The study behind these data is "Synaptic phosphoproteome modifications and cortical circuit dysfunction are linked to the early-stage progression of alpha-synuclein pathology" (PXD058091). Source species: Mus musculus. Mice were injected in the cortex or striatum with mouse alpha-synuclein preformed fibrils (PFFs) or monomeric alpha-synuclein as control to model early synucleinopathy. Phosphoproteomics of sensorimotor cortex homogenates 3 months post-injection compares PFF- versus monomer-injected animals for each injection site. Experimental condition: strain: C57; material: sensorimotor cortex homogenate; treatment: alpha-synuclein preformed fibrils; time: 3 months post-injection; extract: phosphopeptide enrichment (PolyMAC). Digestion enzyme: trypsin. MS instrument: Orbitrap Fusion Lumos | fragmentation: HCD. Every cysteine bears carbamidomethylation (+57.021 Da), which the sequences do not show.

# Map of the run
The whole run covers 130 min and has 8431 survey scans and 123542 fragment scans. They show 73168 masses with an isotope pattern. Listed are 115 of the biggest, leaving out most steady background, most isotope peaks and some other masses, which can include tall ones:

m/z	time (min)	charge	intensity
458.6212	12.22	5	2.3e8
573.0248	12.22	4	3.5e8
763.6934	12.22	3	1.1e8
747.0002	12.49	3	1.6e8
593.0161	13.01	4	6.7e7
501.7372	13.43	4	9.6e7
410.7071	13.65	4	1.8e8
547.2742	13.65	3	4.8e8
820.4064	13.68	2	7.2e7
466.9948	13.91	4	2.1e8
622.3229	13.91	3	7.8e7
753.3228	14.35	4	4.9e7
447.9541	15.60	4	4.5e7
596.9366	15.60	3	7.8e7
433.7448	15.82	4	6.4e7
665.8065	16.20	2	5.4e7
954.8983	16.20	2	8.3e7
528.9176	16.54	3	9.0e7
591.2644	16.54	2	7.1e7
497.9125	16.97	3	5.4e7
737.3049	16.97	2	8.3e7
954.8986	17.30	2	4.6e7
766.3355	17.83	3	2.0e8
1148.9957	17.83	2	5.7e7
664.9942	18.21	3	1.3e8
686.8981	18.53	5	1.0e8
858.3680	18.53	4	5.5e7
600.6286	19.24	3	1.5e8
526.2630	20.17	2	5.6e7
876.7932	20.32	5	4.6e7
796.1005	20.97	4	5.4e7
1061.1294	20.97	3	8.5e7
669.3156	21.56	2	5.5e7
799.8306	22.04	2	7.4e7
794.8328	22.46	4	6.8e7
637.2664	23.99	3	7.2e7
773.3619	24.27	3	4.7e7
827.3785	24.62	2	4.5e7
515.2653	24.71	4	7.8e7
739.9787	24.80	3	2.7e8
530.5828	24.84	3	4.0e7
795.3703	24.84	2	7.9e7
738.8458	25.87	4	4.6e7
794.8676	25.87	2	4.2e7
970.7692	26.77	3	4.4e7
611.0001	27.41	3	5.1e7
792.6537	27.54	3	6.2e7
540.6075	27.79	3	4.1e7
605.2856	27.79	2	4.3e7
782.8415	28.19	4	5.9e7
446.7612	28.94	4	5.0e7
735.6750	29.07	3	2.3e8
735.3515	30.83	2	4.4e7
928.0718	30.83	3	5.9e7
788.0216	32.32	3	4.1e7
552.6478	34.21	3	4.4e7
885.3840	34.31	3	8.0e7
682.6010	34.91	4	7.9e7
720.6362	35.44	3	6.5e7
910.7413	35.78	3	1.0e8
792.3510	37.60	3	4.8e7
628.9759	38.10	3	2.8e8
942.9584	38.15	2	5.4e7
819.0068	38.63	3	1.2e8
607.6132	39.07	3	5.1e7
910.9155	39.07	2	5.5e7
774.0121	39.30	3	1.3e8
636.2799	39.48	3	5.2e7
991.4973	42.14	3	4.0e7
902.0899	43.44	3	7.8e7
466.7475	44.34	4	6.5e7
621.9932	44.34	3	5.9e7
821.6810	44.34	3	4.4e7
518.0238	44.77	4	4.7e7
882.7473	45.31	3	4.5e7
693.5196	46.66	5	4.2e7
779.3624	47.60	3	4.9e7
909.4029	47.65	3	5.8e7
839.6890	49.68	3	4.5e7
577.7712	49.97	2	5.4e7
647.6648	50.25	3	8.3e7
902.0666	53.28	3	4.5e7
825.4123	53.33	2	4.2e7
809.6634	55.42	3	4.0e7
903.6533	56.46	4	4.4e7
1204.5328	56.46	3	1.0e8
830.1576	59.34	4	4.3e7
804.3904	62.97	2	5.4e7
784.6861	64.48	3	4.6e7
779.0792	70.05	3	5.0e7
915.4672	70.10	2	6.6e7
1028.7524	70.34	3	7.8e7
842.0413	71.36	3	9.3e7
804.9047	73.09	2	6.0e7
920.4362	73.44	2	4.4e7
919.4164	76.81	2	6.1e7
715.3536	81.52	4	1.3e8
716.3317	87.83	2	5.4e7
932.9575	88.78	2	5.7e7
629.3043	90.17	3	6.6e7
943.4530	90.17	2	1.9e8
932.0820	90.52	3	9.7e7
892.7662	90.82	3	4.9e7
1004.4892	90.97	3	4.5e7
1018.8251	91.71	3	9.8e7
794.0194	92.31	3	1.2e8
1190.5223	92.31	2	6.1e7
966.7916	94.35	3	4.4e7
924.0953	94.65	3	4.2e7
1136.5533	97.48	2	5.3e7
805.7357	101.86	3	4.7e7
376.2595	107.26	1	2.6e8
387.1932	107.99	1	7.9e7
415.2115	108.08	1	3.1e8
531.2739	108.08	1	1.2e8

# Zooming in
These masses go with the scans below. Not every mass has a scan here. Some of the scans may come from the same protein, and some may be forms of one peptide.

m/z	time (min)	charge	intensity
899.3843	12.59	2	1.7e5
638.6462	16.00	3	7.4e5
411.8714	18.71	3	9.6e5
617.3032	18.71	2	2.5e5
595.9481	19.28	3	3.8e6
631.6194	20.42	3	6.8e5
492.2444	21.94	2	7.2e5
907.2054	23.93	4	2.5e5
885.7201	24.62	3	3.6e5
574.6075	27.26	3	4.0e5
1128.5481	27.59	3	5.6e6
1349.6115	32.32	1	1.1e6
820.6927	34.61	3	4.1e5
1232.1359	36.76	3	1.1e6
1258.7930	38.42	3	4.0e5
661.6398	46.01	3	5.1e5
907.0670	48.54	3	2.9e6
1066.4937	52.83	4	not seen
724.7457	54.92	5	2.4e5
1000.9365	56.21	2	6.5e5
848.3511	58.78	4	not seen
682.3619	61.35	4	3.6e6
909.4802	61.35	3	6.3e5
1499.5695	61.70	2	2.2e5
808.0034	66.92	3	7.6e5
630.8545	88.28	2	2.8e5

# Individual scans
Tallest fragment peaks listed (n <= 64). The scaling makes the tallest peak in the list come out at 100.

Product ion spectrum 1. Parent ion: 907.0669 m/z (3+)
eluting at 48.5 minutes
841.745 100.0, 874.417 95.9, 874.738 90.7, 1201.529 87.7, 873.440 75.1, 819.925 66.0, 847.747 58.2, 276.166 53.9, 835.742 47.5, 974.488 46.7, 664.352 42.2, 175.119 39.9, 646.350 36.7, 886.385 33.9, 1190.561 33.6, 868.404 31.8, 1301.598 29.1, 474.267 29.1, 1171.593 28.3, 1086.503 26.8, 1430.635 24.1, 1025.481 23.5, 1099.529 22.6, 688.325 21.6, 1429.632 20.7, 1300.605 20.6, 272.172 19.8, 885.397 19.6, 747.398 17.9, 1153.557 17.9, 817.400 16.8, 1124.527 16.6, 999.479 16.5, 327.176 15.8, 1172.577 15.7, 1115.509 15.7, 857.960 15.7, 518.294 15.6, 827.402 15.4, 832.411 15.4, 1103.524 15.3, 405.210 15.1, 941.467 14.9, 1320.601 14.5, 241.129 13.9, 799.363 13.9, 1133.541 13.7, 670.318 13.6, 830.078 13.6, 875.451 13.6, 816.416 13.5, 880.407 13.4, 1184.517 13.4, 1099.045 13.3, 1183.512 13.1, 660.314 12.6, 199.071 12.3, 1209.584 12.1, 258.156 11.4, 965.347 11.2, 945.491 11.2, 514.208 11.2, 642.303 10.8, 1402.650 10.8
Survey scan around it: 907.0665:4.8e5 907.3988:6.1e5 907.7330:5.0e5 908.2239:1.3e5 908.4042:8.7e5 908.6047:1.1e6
Peaks accounted for: 819.925 (y15++) | 276.166 (y2) | 664.352 (y12++) | 175.119 (y1) | 474.267 (y4) | 1171.593 (y11) | 327.176 (b3-H3PO4) | 832.411 (y8) | 941.467 (y18-H3PO4++) | 241.129 (b2-NH3) | 258.156 (b2) | 945.491 (y9) | 642.303 (b5-H3PO4)
Assignment: TRS[+79.9663]WESSS[+79.9663]PVDRPELEAASPTTR
ID confidence: 70%
Other possibilities: TRS[+79.9663]WES[+79.9663]SSPVDRPELEAASPTTR, probability 10%; TRS[+79.9663]WESS[+79.9663]SPVDRPELEAASPTTR, probability 10%; TRSWES[+79.9663]SS[+79.9663]PVDRPELEAASPTTR, probability 5%
From: Zinc finger C3HC-type protein 1 (Zc3hc1, Q80YV2)

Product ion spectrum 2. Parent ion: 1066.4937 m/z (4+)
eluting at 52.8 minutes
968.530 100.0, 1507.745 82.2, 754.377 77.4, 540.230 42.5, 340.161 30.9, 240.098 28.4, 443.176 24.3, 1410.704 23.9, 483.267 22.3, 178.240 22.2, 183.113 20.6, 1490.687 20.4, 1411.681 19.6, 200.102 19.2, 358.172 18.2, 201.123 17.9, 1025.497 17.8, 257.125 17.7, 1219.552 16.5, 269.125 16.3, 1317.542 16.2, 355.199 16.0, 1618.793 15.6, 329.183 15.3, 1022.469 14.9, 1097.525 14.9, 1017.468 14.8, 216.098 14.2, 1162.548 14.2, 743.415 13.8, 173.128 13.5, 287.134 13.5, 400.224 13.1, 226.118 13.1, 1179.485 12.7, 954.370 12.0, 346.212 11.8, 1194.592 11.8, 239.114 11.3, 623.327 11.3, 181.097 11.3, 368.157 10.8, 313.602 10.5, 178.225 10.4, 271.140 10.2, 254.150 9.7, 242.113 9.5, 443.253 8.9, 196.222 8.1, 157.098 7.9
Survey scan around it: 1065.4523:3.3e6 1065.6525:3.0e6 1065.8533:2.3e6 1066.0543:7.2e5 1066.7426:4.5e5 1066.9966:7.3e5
Peaks accounted for: 968.530 (y8) | 1507.745 (y13) | 754.377 (y13++) | 540.230 (internal-PPTED) | 443.176 (internal-PSEE) | 1410.704 (y12) | 483.267 (y4) | 183.113 (b2-H2O) | 200.102 (internal-QA) | 201.123 (b2) | 257.125 (internal-QQ) | 1618.793 (y14-NH3) | 329.183 (b4) | 216.098 (internal-SAG) | 743.415 (y6) | 173.128 (a2) | 287.134 (internal-SAGA) | 400.224 (b5) | 226.118 (internal-QP) | 346.212 (y3) | 1194.592 (y10-H2O) | 623.327 (internal-PQFLH) | 271.140 (internal-AGAA) | 254.150 (b3-H2O)
Assignment: LSAGAAPSEES[+79.9663]PERPVEPTEEQQQQPPTEDPQFLHQAK
ID confidence: 40%
Other possibilities: LSAGAAPS[+79.9663]EESPERPVEPTEEQQQQPPTEDPQFLHQAK, probability 15%
From: Synapse-associated protein 1 (Syap1, Q9D5V6), if the peptide is right

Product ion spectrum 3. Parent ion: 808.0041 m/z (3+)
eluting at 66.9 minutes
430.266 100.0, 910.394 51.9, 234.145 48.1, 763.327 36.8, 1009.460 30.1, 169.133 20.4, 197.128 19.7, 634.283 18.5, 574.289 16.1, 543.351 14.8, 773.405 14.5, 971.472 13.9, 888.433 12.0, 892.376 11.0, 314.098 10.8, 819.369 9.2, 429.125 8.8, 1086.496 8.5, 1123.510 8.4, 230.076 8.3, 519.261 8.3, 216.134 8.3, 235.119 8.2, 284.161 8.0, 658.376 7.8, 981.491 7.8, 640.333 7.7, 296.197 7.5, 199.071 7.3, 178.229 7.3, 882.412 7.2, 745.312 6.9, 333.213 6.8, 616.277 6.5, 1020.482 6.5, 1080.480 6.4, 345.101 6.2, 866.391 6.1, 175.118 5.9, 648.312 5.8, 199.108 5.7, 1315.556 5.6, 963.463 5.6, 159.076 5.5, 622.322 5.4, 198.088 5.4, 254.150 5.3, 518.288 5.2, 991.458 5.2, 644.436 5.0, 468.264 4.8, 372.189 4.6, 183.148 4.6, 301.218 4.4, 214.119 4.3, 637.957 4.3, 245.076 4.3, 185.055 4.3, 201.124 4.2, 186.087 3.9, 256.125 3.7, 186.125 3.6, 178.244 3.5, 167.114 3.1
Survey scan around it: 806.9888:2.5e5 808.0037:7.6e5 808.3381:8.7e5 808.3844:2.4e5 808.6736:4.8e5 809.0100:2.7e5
Peaks accounted for: 430.266 (y4) | 910.394 (b8) | 234.145 (y2) | 763.327 (b7) | 1009.460 (b9) | 169.133 (internal-PV-CO) | 197.128 (internal-PV) | 634.283 (b6) | 543.351 (y5) | 773.405 (y7) | 971.472 (y9-H3PO4) | 888.433 (y8) | 892.376 (b8-H2O) | 1086.496 (y10-H3PO4) | 1123.510 (b10) | 230.076 (internal-ND) | 519.261 (b5) | 216.134 (y2-H2O) | 284.161 (internal-PVS) | 658.376 (y6) | 745.312 (b7-H2O) | 333.213 (y3) | 616.277 (b6-H2O) | 345.101 (internal-NDD) | 1315.556 (y12-H3PO4) | 991.458 (b9-H2O) | 372.189 (b4) | 214.119 (internal-VN) | 245.076 (internal-DE) | 186.125 (b2)
Assignment: KGGEFDEFVNDDT[+79.9663]DDDLPVSK
ID confidence: 99%
From: RNA polymerase-associated protein CTR9 homolog (Ctr9, Q62018)

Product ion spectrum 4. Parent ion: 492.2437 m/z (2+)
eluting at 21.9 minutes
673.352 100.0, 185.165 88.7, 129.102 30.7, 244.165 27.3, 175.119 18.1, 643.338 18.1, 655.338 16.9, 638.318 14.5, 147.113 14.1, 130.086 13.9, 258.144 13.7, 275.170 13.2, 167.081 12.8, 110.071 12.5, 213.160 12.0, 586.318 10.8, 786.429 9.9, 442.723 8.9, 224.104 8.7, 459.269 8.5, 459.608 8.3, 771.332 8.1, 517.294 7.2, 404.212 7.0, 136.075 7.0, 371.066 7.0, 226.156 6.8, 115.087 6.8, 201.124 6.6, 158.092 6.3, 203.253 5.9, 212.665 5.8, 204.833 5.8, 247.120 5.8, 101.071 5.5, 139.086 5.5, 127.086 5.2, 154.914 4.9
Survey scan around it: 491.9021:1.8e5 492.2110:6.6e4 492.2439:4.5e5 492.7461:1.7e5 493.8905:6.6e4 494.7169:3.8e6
Peaks accounted for: 673.352 (y6-H3PO4) | 185.165 (a2) | 129.102 (y1-H2O) | 147.113 (y1) | 130.086 (y1-NH3) | 258.144 (y2-NH3) | 275.170 (y2) | 213.160 (b2) | 586.318 (y5-H3PO4) | 786.429 (y7-H3PO4) | 771.332 (y6) | 517.294 (y4) | 404.212 (y3) | 201.124 (internal-IS) | 101.071 (imm Q)
Assignment: VISS[+79.9663]IEQK
ID confidence: 80%
Other possibilities: VIS[+79.9663]SIEQK, probability 15%
From: 14-3-3 protein gamma (Ywhag, P61982) (or a close relative)

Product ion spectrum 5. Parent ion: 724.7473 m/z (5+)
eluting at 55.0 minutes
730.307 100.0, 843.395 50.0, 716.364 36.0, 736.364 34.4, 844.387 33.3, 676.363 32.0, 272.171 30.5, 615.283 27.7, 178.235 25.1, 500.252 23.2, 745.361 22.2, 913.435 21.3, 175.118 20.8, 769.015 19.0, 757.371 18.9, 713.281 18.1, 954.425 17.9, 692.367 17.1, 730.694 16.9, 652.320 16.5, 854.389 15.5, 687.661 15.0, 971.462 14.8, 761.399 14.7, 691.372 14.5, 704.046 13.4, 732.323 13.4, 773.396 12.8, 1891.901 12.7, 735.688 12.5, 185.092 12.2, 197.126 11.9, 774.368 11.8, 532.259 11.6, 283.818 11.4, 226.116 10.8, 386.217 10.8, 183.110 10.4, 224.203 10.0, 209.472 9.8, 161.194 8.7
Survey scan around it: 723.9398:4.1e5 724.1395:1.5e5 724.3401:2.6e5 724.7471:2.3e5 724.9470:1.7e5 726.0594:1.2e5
Peaks accounted for: 730.307 (y6) | 843.395 (y7) | 272.171 (y2) | 615.283 (y5) | 500.252 (y4) | 745.361 (b13-NH3++) | 175.118 (y1) | 713.281 (y6-NH3) | 954.425 (y8-NH3) | 971.462 (y8) | 185.092 (internal-PS) | 226.116 (internal-QP) | 386.217 (y3)
Assignment: SS[+79.9663]PSKHQPPPIRNLHQSNFSLSGAQIDDNNPR selected as M+1
ID confidence: 30%
Other possibilities: S[+79.9663]SPSKHQPPPIRNLHQSN[+0.9840]FSLSGAQIDDNNPR, probability 15%; S[+79.9663]SPSKHQPPPIRN[+0.9840]LHQSNFSLSGAQIDDNNPR, probability 15%; S[+79.9663]SPSKHQPPPIRNLHQSNFSLSGAQIDDNNPR selected as M+1, probability 10%
From: Dihydropyrimidinase-related protein 1 (Crmp1, P97427), if the peptide is right

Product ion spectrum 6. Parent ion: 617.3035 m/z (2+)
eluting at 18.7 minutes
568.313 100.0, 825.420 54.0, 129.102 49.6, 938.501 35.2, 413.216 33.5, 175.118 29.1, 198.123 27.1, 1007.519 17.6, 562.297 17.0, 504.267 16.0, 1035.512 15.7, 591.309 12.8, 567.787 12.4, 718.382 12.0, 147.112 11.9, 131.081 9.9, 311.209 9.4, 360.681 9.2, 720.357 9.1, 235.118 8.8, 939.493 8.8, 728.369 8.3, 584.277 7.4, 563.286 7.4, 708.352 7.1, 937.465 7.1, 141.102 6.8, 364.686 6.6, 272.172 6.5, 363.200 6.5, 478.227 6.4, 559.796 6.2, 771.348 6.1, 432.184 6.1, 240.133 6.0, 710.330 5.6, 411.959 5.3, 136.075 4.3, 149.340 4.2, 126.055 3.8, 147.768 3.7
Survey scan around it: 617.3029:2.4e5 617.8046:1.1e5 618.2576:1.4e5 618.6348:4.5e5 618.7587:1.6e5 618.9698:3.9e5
Peaks accounted for: 568.313 (p-H3PO4++) | 825.420 (y7) | 938.501 (y8) | 413.216 (y7++) | 175.118 (y1) | 198.123 (b2-H3PO4) | 1007.519 (y9-H3PO4) | 504.267 (y9-H3PO4++) | 591.309 (y5) | 311.209 (b3-H3PO4) | 235.118 (internal-PH) | 728.369 (y6) | 364.686 (y6++) | 478.227 (y4)
Assignment: KS[+79.9663]IPHITSDR
ID confidence: 99%
From: Dihydropyrimidinase-related protein 1 (Crmp1, P97427)

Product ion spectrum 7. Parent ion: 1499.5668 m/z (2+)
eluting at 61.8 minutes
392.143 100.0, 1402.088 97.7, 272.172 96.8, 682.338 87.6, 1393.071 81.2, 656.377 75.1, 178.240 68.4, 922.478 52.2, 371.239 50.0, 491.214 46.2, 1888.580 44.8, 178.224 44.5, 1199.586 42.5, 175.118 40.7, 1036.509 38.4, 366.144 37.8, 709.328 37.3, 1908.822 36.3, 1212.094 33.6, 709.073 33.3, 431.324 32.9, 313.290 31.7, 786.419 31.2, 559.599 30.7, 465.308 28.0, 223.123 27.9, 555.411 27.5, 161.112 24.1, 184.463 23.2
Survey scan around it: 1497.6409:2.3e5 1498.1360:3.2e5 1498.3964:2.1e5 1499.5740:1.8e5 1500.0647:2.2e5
Peaks accounted for: 392.143 (b3) | 272.172 (y2) | 656.377 (y6) | 922.478 (y8) | 371.239 (y3) | 491.214 (b4) | 1199.586 (y10) | 175.118 (y1) | 1036.509 (y9)
Assignment: [+42.0106]-SDFVES[+79.9663]EAEES[+79.9663]EEEYNHEGEVVPR
ID confidence: 90%
From: Transcription elongation factor SPT6 (Supt6h, Q62383)

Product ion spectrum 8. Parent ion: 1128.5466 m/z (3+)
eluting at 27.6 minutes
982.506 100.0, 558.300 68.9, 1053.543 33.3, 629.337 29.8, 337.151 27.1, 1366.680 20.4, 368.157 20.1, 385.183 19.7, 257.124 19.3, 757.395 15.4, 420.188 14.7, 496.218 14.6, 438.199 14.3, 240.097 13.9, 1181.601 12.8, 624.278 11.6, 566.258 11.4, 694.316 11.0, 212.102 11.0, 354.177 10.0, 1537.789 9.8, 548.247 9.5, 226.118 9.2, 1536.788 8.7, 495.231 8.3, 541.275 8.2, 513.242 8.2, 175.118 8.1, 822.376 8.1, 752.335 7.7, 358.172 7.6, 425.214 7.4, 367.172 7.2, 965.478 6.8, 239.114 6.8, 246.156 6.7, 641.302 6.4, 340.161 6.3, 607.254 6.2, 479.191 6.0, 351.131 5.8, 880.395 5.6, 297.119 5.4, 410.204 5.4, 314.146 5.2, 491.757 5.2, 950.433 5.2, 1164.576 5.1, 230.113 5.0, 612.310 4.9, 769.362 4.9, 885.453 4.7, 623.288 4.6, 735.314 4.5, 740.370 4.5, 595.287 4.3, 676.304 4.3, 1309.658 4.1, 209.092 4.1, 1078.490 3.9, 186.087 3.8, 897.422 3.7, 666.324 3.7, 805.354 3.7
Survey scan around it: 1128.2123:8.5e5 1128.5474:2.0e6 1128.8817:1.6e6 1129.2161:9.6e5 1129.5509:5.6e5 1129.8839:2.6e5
Peaks accounted for: 368.157 (b3-NH3) | 385.183 (b3) | 257.124 (b2) | 496.218 (b4-NH3) | 240.097 (b2-NH3) | 624.278 (b5-NH3) | 495.231 (b4-H2O) | 513.242 (b4) | 175.118 (y1) | 752.335 (b6-NH3) | 367.172 (b3-H2O) | 239.114 (b2-H2O) | 641.302 (b5) | 340.161 (internal-QNP) | 880.395 (b7-NH3) | 769.362 (b6) | 623.288 (b5-H2O) | 897.422 (b7)
Assignment: QQQQQQQQQQQQQQQHSAVLAVSPSQNPR
ID confidence: 90%
From: Histone-lysine N-methyltransferase 2D (Kmt2d, Q6PDK2)

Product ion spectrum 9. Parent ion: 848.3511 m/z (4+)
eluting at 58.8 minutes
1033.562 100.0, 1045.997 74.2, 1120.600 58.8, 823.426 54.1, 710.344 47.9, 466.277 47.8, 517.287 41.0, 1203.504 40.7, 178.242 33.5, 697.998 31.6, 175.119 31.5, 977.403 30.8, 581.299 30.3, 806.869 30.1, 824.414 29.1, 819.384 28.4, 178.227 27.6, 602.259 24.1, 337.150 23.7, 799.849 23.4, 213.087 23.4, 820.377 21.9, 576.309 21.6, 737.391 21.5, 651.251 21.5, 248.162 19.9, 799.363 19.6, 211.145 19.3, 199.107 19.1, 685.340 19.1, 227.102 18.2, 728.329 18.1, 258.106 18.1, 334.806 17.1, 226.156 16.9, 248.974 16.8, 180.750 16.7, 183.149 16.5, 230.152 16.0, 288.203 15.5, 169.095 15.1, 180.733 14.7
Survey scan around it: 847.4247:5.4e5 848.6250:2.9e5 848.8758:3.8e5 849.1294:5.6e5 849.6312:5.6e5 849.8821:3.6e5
Peaks accounted for: -
Assignment: not identified

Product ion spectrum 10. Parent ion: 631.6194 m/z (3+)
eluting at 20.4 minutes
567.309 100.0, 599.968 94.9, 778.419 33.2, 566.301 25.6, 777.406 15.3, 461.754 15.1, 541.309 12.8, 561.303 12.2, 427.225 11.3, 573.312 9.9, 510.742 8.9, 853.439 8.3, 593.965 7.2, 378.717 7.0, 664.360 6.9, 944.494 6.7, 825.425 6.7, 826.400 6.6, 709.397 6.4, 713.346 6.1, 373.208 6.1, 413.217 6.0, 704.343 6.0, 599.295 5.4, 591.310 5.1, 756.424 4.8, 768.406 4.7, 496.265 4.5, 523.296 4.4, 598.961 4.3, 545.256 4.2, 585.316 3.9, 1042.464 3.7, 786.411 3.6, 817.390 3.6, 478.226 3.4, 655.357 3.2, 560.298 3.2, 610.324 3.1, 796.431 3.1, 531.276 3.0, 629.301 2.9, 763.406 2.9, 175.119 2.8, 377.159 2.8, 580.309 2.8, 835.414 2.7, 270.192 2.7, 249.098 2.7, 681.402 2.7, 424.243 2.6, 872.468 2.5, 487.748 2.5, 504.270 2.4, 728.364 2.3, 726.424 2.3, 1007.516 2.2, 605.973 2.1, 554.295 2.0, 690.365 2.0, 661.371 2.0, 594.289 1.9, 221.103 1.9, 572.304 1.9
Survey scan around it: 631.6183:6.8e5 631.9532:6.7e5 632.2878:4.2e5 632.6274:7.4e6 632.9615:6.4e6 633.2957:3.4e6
Relative to scan 6, the neutral mass is about 659.24 Da heavier. The peaks in common include that scan's y1, y4, y5, y6, y7 and y7++.
Peaks accounted for: 825.425 (y7) | 413.217 (y7++) | 599.295 (p-H3PO4+++ 13C) | 591.310 (y5) | 598.961 (p-H3PO4+++) | 478.226 (y4) | 175.119 (y1) | 377.159 (b3-H3PO4) | 249.098 (b2-H3PO4) | 504.270 (y9-H3PO4++) | 728.364 (y6) | 1007.516 (y9-H3PO4) | 690.365 (b6-H3PO4)
Assignment: [+42.0106]-S[+79.9663]HQGKKS[+79.9663]IPHITSDR
ID confidence: 90%
From: Dihydropyrimidinase-related protein 1 (Crmp1, P97427)

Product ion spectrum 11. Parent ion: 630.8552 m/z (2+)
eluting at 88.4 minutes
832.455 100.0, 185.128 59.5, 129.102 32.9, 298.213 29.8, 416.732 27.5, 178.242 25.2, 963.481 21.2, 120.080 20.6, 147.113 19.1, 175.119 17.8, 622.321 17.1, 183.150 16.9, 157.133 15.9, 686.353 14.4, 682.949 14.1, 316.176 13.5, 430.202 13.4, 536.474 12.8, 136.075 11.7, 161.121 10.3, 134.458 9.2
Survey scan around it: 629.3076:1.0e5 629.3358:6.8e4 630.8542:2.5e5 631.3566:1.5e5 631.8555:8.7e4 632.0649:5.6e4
Peaks accounted for: 832.455 (y7) | 185.128 (b2) | 129.102 (y1-H2O) | 298.213 (b3) | 416.732 (y7++) | 120.080 (imm F) | 147.113 (y1) | 622.321 (y5) | 157.133 (a2) | 686.353 (internal-PLFQAE)
Assignment: IALMPLFQAEK
ID confidence: 99%
From: NADH dehydrogenase [ubiquinone] 1 alpha subcomplex subunit 13 (Ndufa13, Q9ERS2)

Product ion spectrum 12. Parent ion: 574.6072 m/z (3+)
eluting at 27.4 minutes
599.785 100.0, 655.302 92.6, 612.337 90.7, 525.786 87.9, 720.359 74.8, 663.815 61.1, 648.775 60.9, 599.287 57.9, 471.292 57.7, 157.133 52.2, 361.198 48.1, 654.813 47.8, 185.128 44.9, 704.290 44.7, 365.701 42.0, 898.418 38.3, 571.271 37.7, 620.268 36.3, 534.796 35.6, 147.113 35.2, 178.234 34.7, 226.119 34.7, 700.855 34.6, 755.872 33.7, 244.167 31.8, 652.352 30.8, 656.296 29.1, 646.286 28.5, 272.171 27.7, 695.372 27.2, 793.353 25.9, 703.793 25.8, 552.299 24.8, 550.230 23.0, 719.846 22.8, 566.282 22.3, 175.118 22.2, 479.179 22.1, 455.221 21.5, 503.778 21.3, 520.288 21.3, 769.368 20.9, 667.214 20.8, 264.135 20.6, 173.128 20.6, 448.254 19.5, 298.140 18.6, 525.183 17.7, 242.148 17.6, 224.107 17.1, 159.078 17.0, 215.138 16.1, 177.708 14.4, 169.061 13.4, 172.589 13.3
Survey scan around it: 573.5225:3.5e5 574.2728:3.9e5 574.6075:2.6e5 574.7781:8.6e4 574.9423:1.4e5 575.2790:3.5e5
Peaks accounted for: -
Assignment: unassigned

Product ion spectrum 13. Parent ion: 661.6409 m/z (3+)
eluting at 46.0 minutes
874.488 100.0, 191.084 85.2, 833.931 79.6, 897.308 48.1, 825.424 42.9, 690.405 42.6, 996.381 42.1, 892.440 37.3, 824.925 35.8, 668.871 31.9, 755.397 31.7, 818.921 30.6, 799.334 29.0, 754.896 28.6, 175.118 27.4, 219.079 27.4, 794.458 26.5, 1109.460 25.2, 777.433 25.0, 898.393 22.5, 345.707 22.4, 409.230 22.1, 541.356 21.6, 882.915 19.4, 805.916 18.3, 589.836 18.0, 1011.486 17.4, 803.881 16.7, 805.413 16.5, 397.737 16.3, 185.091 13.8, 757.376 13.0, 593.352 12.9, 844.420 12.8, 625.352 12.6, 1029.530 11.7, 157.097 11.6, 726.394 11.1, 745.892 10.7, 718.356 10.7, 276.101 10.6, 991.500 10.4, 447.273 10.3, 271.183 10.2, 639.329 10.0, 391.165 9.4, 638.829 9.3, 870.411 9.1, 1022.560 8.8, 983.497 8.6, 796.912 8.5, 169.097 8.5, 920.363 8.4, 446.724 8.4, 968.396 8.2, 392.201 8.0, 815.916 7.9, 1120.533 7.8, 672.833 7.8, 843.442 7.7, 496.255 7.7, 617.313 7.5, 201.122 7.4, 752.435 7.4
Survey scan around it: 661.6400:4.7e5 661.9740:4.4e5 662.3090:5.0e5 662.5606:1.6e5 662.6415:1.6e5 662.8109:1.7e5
Peaks accounted for: 191.084 (a2) | 833.931 (y17-H3PO4++) | 892.440 (y7) | 668.871 (y13-H3PO4++) | 755.397 (y15-H3PO4++ 13C) | 754.896 (y15-H3PO4++) | 175.118 (y1) | 219.079 (b2) | 794.458 (y7-H3PO4) | 541.356 (y4) | 882.915 (y17++) | 805.916 (y16-H3PO4++ 13C) | 589.836 (y11-H3PO4++) | 803.881 (y15++) | 805.413 (y16-H3PO4++) | 397.737 (y7-H3PO4++) | 185.091 (internal-PS) | 625.352 (y12-H3PO4++) | 157.097 (internal-GV) | 276.101 (b3) | 991.500 (y8) | 447.273 (y8-H3PO4++) | 271.183 (y4++) | 639.329 (y11++ 13C) | 638.829 (y11++) | 1022.560 (y9-H3PO4) | 446.724 (y7++) | 496.255 (y8++)
Assignment: SMGTGDSAGVEVPSS[+79.9663]PLRR
ID confidence: 85%
Other possibilities: SMGTGDSAGVEVPS[+79.9663]SPLRR, probability 15%
From: Zinc finger C3HC-type protein 1 (Zc3hc1, Q80YV2)

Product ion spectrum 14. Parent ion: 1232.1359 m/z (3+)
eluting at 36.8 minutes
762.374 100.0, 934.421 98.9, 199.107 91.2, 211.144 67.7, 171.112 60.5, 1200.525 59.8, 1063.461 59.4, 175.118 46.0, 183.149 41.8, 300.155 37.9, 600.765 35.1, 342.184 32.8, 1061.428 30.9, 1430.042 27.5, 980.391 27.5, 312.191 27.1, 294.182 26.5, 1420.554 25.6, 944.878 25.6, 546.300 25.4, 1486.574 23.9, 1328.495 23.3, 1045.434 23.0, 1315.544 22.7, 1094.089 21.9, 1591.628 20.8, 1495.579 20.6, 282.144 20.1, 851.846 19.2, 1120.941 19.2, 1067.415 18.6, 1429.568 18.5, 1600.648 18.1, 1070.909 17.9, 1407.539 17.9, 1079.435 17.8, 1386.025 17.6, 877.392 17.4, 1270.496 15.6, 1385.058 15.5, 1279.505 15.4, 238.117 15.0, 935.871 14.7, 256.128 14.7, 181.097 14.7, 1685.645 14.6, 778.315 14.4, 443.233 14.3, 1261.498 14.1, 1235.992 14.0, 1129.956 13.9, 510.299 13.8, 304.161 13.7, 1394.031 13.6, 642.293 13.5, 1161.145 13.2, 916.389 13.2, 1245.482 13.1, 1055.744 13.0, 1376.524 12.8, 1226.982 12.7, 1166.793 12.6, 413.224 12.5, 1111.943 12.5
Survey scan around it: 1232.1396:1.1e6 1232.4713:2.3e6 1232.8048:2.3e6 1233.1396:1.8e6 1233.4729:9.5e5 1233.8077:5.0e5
Peaks accounted for: 762.374 (y6) | 934.421 (y8) | 199.107 (b2) | 211.144 (internal-PL) | 171.112 (a2) | 1200.525 (y10) | 1063.461 (y9) | 175.118 (y1) | 183.149 (internal-PL-CO) | 300.155 (b3) | 600.765 (y10++) | 342.184 (internal-PLM) | 980.391 (y17++) | 312.191 (internal-TPL) | 294.182 (internal-TPL-H2O) | 944.878 (y16++) | 546.300 (y4) | 1328.495 (y23-H3PO4++) | 1315.544 (y11) | 282.144 (b3-H2O) | 851.846 (y14++) | 1079.435 (y19-H3PO4++) | 877.392 (y7) | 935.871 (y16-H2O++) | 181.097 (b2-H2O) | 1685.645 (y14-NH3) | 778.315 (y13-H2O++) | 443.233 (internal-TPLM) | 1129.956 (y20-H3PO4++) | 304.161 (y2) | 642.293 (internal-PLMAND) | 413.224 (internal-PLMA)
Assignment: TPTPLMANDS[+79.9663]TETS[+79.9663]EAGEEEEDHEGDSENKER
ID confidence: 55%
Other possibilities: TPTPLMANDST[+79.9663]ETS[+79.9663]EAGEEEEDHEGDSENKER, probability 25%; TPTPLMANDS[+79.9663]TET[+79.9663]SEAGEEEEDHEGDSENKER, probability 10%
From: Synaptic vesicle membrane protein VAT-1 homolog-like (Vat1l, Q80TB8)

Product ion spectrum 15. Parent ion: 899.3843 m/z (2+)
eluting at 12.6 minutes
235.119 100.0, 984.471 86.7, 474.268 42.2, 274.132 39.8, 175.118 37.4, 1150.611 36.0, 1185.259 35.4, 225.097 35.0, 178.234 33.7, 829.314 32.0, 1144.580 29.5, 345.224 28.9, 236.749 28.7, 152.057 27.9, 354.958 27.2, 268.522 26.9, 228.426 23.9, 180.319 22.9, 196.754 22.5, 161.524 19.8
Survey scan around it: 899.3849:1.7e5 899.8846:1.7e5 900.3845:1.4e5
Peaks accounted for: 235.119 (b2) | 984.471 (y10) | 474.268 (y4) | 175.118 (y1) | 225.097 (internal-SH) | 345.224 (y3)
Assignment: HPSHSTS[+79.9663]PSGPGDEVAR
ID confidence: 50%
Other possibilities: HPSHS[+79.9663]TSPSGPGDEVAR, probability 20%; HPS[+79.9663]HSTSPSGPGDEVAR, probability 10%
From: Arfaptin-2 (Arfip2, Q8K221)

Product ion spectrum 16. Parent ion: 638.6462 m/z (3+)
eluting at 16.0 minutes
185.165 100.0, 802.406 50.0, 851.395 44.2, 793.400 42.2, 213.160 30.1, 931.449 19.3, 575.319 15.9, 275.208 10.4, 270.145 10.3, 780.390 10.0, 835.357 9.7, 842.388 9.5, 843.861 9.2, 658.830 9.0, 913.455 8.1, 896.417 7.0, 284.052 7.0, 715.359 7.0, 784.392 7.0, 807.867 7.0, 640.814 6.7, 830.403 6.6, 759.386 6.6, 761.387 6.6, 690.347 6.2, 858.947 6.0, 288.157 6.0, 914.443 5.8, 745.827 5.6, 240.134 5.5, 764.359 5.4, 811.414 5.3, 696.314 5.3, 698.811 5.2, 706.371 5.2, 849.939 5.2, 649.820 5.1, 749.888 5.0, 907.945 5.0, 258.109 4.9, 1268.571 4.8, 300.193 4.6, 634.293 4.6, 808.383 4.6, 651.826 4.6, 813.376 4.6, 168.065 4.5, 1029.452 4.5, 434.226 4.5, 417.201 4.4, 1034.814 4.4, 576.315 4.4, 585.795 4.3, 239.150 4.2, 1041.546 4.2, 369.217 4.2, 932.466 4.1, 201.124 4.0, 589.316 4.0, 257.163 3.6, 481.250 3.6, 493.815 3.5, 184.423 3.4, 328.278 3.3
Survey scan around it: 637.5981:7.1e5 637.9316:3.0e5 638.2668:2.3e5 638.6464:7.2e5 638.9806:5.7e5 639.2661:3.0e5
Peaks accounted for: 185.165 (a2) | 802.406 (y15-H3PO4++) | 851.395 (y15++) | 213.160 (b2) | 931.449 (y9-H3PO4) | 575.319 (y5) | 275.208 (y2) | 842.388 (y15-H2O++) | 658.830 (y12-H3PO4++) | 715.359 (y13-H3PO4++) | 807.867 (y14++) | 830.403 (y8-H3PO4) | 761.387 (y7) | 690.347 (y6) | 858.947 (y16-H3PO4++) | 288.157 (y5++) | 764.359 (y13++) | 698.811 (b13++) | 649.820 (b13-H3PO4++) | 907.945 (y16++) | 258.109 (internal-EQ) | 1268.571 (y11-NH3) | 300.193 (b3) | 634.293 (y11-H2O++) | 417.201 (internal-SSIE) | 369.217 (b4-H2O) | 201.124 (internal-IS) | 257.163 (internal-QK)
Assignment: VISSIEQKTS[+79.9663]ADGNEKK
ID confidence: 90%
Other possibilities: VISSIEQKT[+79.9663]SADGNEKK, probability 10%
From: 14-3-3 protein gamma (Ywhag, P61982)

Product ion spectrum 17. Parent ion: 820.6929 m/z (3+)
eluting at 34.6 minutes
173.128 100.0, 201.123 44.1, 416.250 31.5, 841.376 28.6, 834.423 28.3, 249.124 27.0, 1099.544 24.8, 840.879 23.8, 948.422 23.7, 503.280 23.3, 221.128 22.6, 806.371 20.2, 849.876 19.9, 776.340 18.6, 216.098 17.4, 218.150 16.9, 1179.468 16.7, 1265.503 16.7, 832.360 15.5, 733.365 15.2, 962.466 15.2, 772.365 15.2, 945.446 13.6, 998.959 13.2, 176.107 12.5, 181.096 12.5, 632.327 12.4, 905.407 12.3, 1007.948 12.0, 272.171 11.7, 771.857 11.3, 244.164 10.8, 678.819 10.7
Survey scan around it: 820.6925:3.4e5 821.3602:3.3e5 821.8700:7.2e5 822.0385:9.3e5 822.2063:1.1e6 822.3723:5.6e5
Peaks accounted for: 173.128 (a2) | 201.123 (b2) | 416.250 (y4) | 834.423 (y8) | 249.124 (internal-FT) | 1099.544 (y10) | 503.280 (y5) | 221.128 (internal-FT-CO) | 806.371 (y16-H3PO4++) | 849.876 (y17-H3PO4++) | 216.098 (internal-SQ) | 218.150 (y2) | 733.365 (y7) | 962.466 (y9) | 772.365 (y15++ 13C) | 945.446 (y9-NH3) | 632.327 (y6) | 1007.948 (y20-H3PO4++) | 771.857 (y15++) | 678.819 (y13++)
Assignment: SLFTSQSS[+79.9663]GEGEAHQTTESPTAK
ID confidence: 65%
Other possibilities: SLFTSQS[+79.9663]SGEGEAHQTTESPTAK, probability 20%; SLFTS[+79.9663]QSSGEGEAHQTTESPTAK, probability 5%
From: Inactive tyrosine-protein kinase PEAK1 (Peak1, Q69Z38)

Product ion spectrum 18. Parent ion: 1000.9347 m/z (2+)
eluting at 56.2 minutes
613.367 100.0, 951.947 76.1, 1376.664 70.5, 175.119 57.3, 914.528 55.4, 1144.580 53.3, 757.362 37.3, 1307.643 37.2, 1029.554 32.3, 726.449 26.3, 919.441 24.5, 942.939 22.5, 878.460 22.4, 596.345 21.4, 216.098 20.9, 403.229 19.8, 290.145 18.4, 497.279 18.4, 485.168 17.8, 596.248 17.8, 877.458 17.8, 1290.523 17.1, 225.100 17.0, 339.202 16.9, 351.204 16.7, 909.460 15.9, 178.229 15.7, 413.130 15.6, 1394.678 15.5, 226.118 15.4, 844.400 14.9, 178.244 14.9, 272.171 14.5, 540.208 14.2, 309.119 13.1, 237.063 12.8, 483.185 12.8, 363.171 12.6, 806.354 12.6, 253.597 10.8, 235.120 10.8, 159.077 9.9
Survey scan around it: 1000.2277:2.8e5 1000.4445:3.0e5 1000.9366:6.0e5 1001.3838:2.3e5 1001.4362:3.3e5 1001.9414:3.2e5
Peaks accounted for: 613.367 (y5) | 951.947 (p-H3PO4++) | 1376.664 (y12-H3PO4) | 175.119 (y1) | 914.528 (y8) | 1144.580 (y10) | 757.362 (y13-H3PO4++) | 1307.643 (y11) | 1029.554 (y9) | 726.449 (y6) | 216.098 (b2) | 403.229 (y3) | 290.145 (y2) | 1290.523 (b12-H3PO4) | 225.100 (internal-SH) | 844.400 (y15-H3PO4++) | 806.354 (y13++)
Assignment: SQSSHS[+79.9663]YDDSTLPLIDR
ID confidence: 75%
Other possibilities: SQSS[+79.9663]HSYDDSTLPLIDR, probability 20%; SQS[+79.9663]SHSYDDSTLPLIDR, probability 5%
From: Catenin delta-1 (Ctnnd1, P30999)

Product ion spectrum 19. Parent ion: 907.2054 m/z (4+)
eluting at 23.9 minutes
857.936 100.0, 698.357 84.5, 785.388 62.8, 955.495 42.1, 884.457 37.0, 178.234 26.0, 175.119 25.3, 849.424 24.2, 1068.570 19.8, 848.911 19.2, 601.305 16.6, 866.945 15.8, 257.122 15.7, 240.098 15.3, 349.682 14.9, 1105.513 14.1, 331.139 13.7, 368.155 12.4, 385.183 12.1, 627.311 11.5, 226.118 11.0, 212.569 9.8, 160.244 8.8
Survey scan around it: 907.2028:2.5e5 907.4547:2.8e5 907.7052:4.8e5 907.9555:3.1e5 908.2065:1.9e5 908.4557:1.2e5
Peaks accounted for: 698.357 (y6) | 785.388 (y7) | 955.495 (y9) | 884.457 (y8) | 175.119 (y1) | 1068.570 (y10) | 601.305 (y5) | 257.122 (internal-QQ) | 349.682 (y6++) | 385.183 (internal-QQQ) | 226.118 (b2-NH3)
Assignment: NKQQQQQQQQQQQQQQQHSAVLAVSPSQNPR
ID confidence: 90%
From: Histone-lysine N-methyltransferase 2D (Kmt2d, Q6PDK2)

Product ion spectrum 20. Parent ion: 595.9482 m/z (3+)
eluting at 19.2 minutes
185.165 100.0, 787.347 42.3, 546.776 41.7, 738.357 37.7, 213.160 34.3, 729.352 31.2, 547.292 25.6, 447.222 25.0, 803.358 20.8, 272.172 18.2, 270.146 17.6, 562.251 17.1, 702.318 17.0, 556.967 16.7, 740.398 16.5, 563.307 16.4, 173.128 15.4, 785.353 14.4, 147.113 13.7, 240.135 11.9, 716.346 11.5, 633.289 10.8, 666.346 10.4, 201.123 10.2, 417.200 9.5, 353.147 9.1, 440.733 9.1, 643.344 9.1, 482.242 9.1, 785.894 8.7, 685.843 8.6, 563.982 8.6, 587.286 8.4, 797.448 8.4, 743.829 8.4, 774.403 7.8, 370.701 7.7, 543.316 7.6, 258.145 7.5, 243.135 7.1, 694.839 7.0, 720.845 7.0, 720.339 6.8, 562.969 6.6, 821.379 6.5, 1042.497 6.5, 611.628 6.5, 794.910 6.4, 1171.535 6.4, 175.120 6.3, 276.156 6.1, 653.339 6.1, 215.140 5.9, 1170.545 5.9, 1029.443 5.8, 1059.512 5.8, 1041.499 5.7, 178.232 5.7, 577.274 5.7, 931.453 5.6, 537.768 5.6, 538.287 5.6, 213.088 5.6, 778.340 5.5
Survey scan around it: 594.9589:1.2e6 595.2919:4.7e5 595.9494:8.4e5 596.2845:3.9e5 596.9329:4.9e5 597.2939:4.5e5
Against scan 16, the neutral mass is about 128.09 Da lighter. Shared peaks include scan 16's b2. Shifted by that mass, divided by the ion's charge: scan 16's y2 to 147.113 (y1 here), y5 to 447.222 (y4 here), y6 to 562.251 (y5 here), y7 to 633.289 (y6 here), y14++ to 743.829 (y13++ here).
Peaks accounted for: 185.165 (a2) | 787.347 (y14++) | 738.357 (y14-H3PO4++) | 213.160 (b2) | 447.222 (y4) | 803.358 (y8-H3PO4) | 562.251 (y5) | 702.318 (y7-H3PO4) | 740.398 (b7-NH3) | 173.128 (internal-IS-CO) | 147.113 (y1) | 633.289 (y6) | 201.123 (internal-IS) | 417.200 (internal-SSIE) | 743.829 (y13++) | 258.145 (y2-H2O) | 243.135 (internal-IE) | 694.839 (y13-H3PO4++) | 794.910 (y15-H3PO4++) | 276.156 (y2) | 215.140 (internal-IE-CO) | 1029.443 (y9) | 1059.512 (y10-H3PO4) | 577.274 (b10++) | 931.453 (y9-H3PO4) | 778.340 (y14-H2O++)
Assignment: VISSIEQKTS[+79.9663]ADGNEK
ID confidence: 90%
Other possibilities: VISSIEQKT[+79.9663]SADGNEK, probability 10%
From: 14-3-3 protein gamma (Ywhag, P61982)

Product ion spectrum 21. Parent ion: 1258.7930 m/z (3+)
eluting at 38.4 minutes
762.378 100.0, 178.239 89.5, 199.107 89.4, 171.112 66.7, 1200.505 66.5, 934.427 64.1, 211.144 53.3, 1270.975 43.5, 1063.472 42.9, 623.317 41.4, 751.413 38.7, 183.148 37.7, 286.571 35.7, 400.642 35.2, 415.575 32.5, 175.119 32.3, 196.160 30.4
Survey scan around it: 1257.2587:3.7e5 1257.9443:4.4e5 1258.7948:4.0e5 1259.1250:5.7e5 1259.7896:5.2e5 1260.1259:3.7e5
Peaks accounted for: 762.378 (y6) | 199.107 (b2) | 171.112 (a2) | 1200.505 (y10) | 934.427 (y8) | 211.144 (internal-PL) | 1063.472 (y9) | 623.317 (b6-H3PO4) | 183.148 (internal-PL-CO) | 175.119 (y1)
Assignment: TPT[+79.9663]PLMANDS[+79.9663]TETS[+79.9663]EAGEEEEDHEGDSENKER
ID confidence: 10%
Other possibilities: TPT[+79.9663]PLMANDS[+79.9663]T[+79.9663]ETSEAGEEEEDHEGDSENKER, probability 10%; TPT[+79.9663]PLMANDS[+79.9663]TET[+79.9663]SEAGEEEEDHEGDSENKER, probability 5%; TPT[+79.9663]PLMANDST[+79.9663]ETS[+79.9663]EAGEEEEDHEGDSENKER, probability 5%
From: Synaptic vesicle membrane protein VAT-1 homolog-like (Vat1l, Q80TB8), if the peptide is right

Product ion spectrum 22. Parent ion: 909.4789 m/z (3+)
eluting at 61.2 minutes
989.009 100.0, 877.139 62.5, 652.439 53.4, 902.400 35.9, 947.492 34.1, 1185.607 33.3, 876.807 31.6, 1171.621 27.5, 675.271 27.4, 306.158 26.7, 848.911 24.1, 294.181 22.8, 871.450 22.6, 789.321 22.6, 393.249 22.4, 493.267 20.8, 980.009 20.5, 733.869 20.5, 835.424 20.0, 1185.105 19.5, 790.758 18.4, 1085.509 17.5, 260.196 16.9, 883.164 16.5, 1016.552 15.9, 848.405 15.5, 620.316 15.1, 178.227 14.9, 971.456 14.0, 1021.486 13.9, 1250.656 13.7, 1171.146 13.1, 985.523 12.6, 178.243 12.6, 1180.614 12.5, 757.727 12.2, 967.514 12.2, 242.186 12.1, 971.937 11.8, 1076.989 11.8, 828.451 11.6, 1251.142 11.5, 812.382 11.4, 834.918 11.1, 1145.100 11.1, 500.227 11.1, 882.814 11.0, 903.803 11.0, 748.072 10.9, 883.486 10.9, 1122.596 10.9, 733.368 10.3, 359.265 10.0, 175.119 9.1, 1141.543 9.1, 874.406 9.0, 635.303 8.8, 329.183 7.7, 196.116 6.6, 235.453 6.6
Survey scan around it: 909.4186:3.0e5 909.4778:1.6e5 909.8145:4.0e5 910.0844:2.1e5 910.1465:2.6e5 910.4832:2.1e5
Peaks accounted for: 989.009 (b18-H3PO4++) | 877.139 (p-H3PO4+++ 13C) | 652.439 (y6) | 902.400 (b8) | 947.492 (b17++) | 876.807 (p-H3PO4+++) | 675.271 (b6) | 294.181 (internal-PPV) | 789.321 (b7) | 393.249 (internal-PPVV) | 835.424 (b15++ 13C) | 260.196 (y2) | 242.186 (y2-H2O) | 834.918 (b15++) | 500.227 (b9++) | 903.803 (p-NH3+++) | 359.265 (y3) | 874.406 (a8)
Assignment: SSNRDDNLPLTEAVRPKT[+79.9663]PPVVIK
ID confidence: 90%
From: Synapse-associated protein 1 (Syap1, Q9D5V6)

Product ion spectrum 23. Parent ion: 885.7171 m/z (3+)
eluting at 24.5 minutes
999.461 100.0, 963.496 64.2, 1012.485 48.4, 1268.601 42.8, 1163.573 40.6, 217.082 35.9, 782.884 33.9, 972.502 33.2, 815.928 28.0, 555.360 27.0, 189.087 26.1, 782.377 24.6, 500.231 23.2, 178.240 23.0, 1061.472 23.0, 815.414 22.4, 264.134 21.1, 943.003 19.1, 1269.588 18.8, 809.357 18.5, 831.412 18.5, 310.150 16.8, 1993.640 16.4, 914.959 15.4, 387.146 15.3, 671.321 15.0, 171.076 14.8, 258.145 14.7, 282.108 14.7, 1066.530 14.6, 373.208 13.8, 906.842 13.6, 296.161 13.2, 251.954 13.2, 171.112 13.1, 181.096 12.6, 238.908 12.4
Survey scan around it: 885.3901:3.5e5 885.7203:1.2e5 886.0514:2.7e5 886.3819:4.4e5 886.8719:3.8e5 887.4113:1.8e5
Peaks accounted for: 999.461 (y10) | 1268.601 (y13) | 782.884 (y16++ 13C) | 782.377 (y16++) | 500.231 (y10++) | 387.146 (b4) | 671.321 (y6) | 296.161 (internal-PPT)
Assignment: SSPDSPENT[+79.9663]PPPTPTAPSSGSQHSGR
ID confidence: 30%
Other possibilities: SSPDS[+79.9663]PENTPPPTPTAPSSGSQHSGR, probability 20%; SS[+79.9663]PDSPENTPPPTPTAPSSGSQHSGR, probability 5%
From: SPT3, SAGA and STAGA complex component (Supt3, B0QZW4), if the peptide is right

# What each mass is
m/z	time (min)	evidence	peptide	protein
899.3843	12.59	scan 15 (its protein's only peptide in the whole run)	HPSHSTS[+79.9663]PSGPGDEVAR (site uncertain)	Arfip2 (rests on one peptide)
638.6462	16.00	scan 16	VISSIEQKTS[+79.9663]ADGNEKK (site uncertain)	Ywhag
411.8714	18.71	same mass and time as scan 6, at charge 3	KS[+79.9663]IPHITSDR	Crmp1
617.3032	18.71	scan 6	KS[+79.9663]IPHITSDR	Crmp1
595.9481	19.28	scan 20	VISSIEQKTS[+79.9663]ADGNEK (site uncertain)	Ywhag
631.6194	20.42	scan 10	[+42.0106]-S[+79.9663]HQGKKS[+79.9663]IPHITSDR	Crmp1
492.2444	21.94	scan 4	VISS[+79.9663]IEQK (site uncertain)	Ywhag (or a close relative)
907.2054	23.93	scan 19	NKQQQQQQQQQQQQQQQHSAVLAVSPSQNPR	Kmt2d
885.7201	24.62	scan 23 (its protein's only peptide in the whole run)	SSPDSPENT[+79.9663]PPPTPTAPSSGSQHSGR (only a guess)	Supt3, if the peptide is right (rests on one peptide)
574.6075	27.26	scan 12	unknown	-
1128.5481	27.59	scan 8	QQQQQQQQQQQQQQQHSAVLAVSPSQNPR	Kmt2d
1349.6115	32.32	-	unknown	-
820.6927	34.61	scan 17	SLFTSQSS[+79.9663]GEGEAHQTTESPTAK (site uncertain)	Peak1
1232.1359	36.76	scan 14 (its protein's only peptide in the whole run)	TPTPLMANDS[+79.9663]TETS[+79.9663]EAGEEEEDHEGDSENKER (site uncertain)	Vat1l (rests on one peptide)
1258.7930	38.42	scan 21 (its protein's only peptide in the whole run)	TPT[+79.9663]PLMANDS[+79.9663]TETS[+79.9663]EAGEEEEDHEGDSENKER (only a guess)	Vat1l, if the peptide is right (rests on one peptide)
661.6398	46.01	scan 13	SMGTGDSAGVEVPSS[+79.9663]PLRR (site uncertain)	Zc3hc1
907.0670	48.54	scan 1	TRS[+79.9663]WESSS[+79.9663]PVDRPELEAASPTTR (site uncertain)	Zc3hc1
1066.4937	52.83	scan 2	LSAGAAPSEES[+79.9663]PERPVEPTEEQQQQPPTEDPQFLHQAK (only a guess)	Syap1, if the peptide is right
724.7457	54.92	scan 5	SS[+79.9663]PSKHQPPPIRNLHQSNFSLSGAQIDDNNPR selected as M+1 (only a guess)	Crmp1, if the peptide is right
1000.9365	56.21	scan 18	SQSSHS[+79.9663]YDDSTLPLIDR (site uncertain)	Ctnnd1
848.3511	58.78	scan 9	unknown	-
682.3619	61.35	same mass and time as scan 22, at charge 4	SSNRDDNLPLTEAVRPKT[+79.9663]PPVVIK	Syap1
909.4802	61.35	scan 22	SSNRDDNLPLTEAVRPKT[+79.9663]PPVVIK	Syap1
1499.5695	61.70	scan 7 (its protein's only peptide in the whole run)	[+42.0106]-SDFVES[+79.9663]EAEES[+79.9663]EEEYNHEGEVVPR	Supt6h (rests on one peptide)
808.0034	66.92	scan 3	KGGEFDEFVNDDT[+79.9663]DDDLPVSK	Ctr9
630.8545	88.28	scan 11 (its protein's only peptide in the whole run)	IALMPLFQAEK	Ndufa13 (rests on one peptide)

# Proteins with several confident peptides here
- Scans 1 and 13: 2 peptides of Zinc finger C3HC-type protein 1 (Zc3hc1, Q80YV2). These scans cover residues 351-373 and 380-398 of its 501 residues.
- Scans 4, 16 and 20: 3 peptides of 14-3-3 protein gamma (Ywhag, P61982). These scans cover residues 62-78 of its 247 residues. 1 of the peptides could also come from a close relative.
- Scans 6 and 10: 2 peptides of Dihydropyrimidinase-related protein 1 (Crmp1, P97427). These scans cover residues 2-16 of its 572 residues. Scan 5 may belong here too.
- Scans 8 and 19: 2 peptides of Histone-lysine N-methyltransferase 2D (Kmt2d, Q6PDK2). These scans cover residues 3594-3624 of its 5588 residues.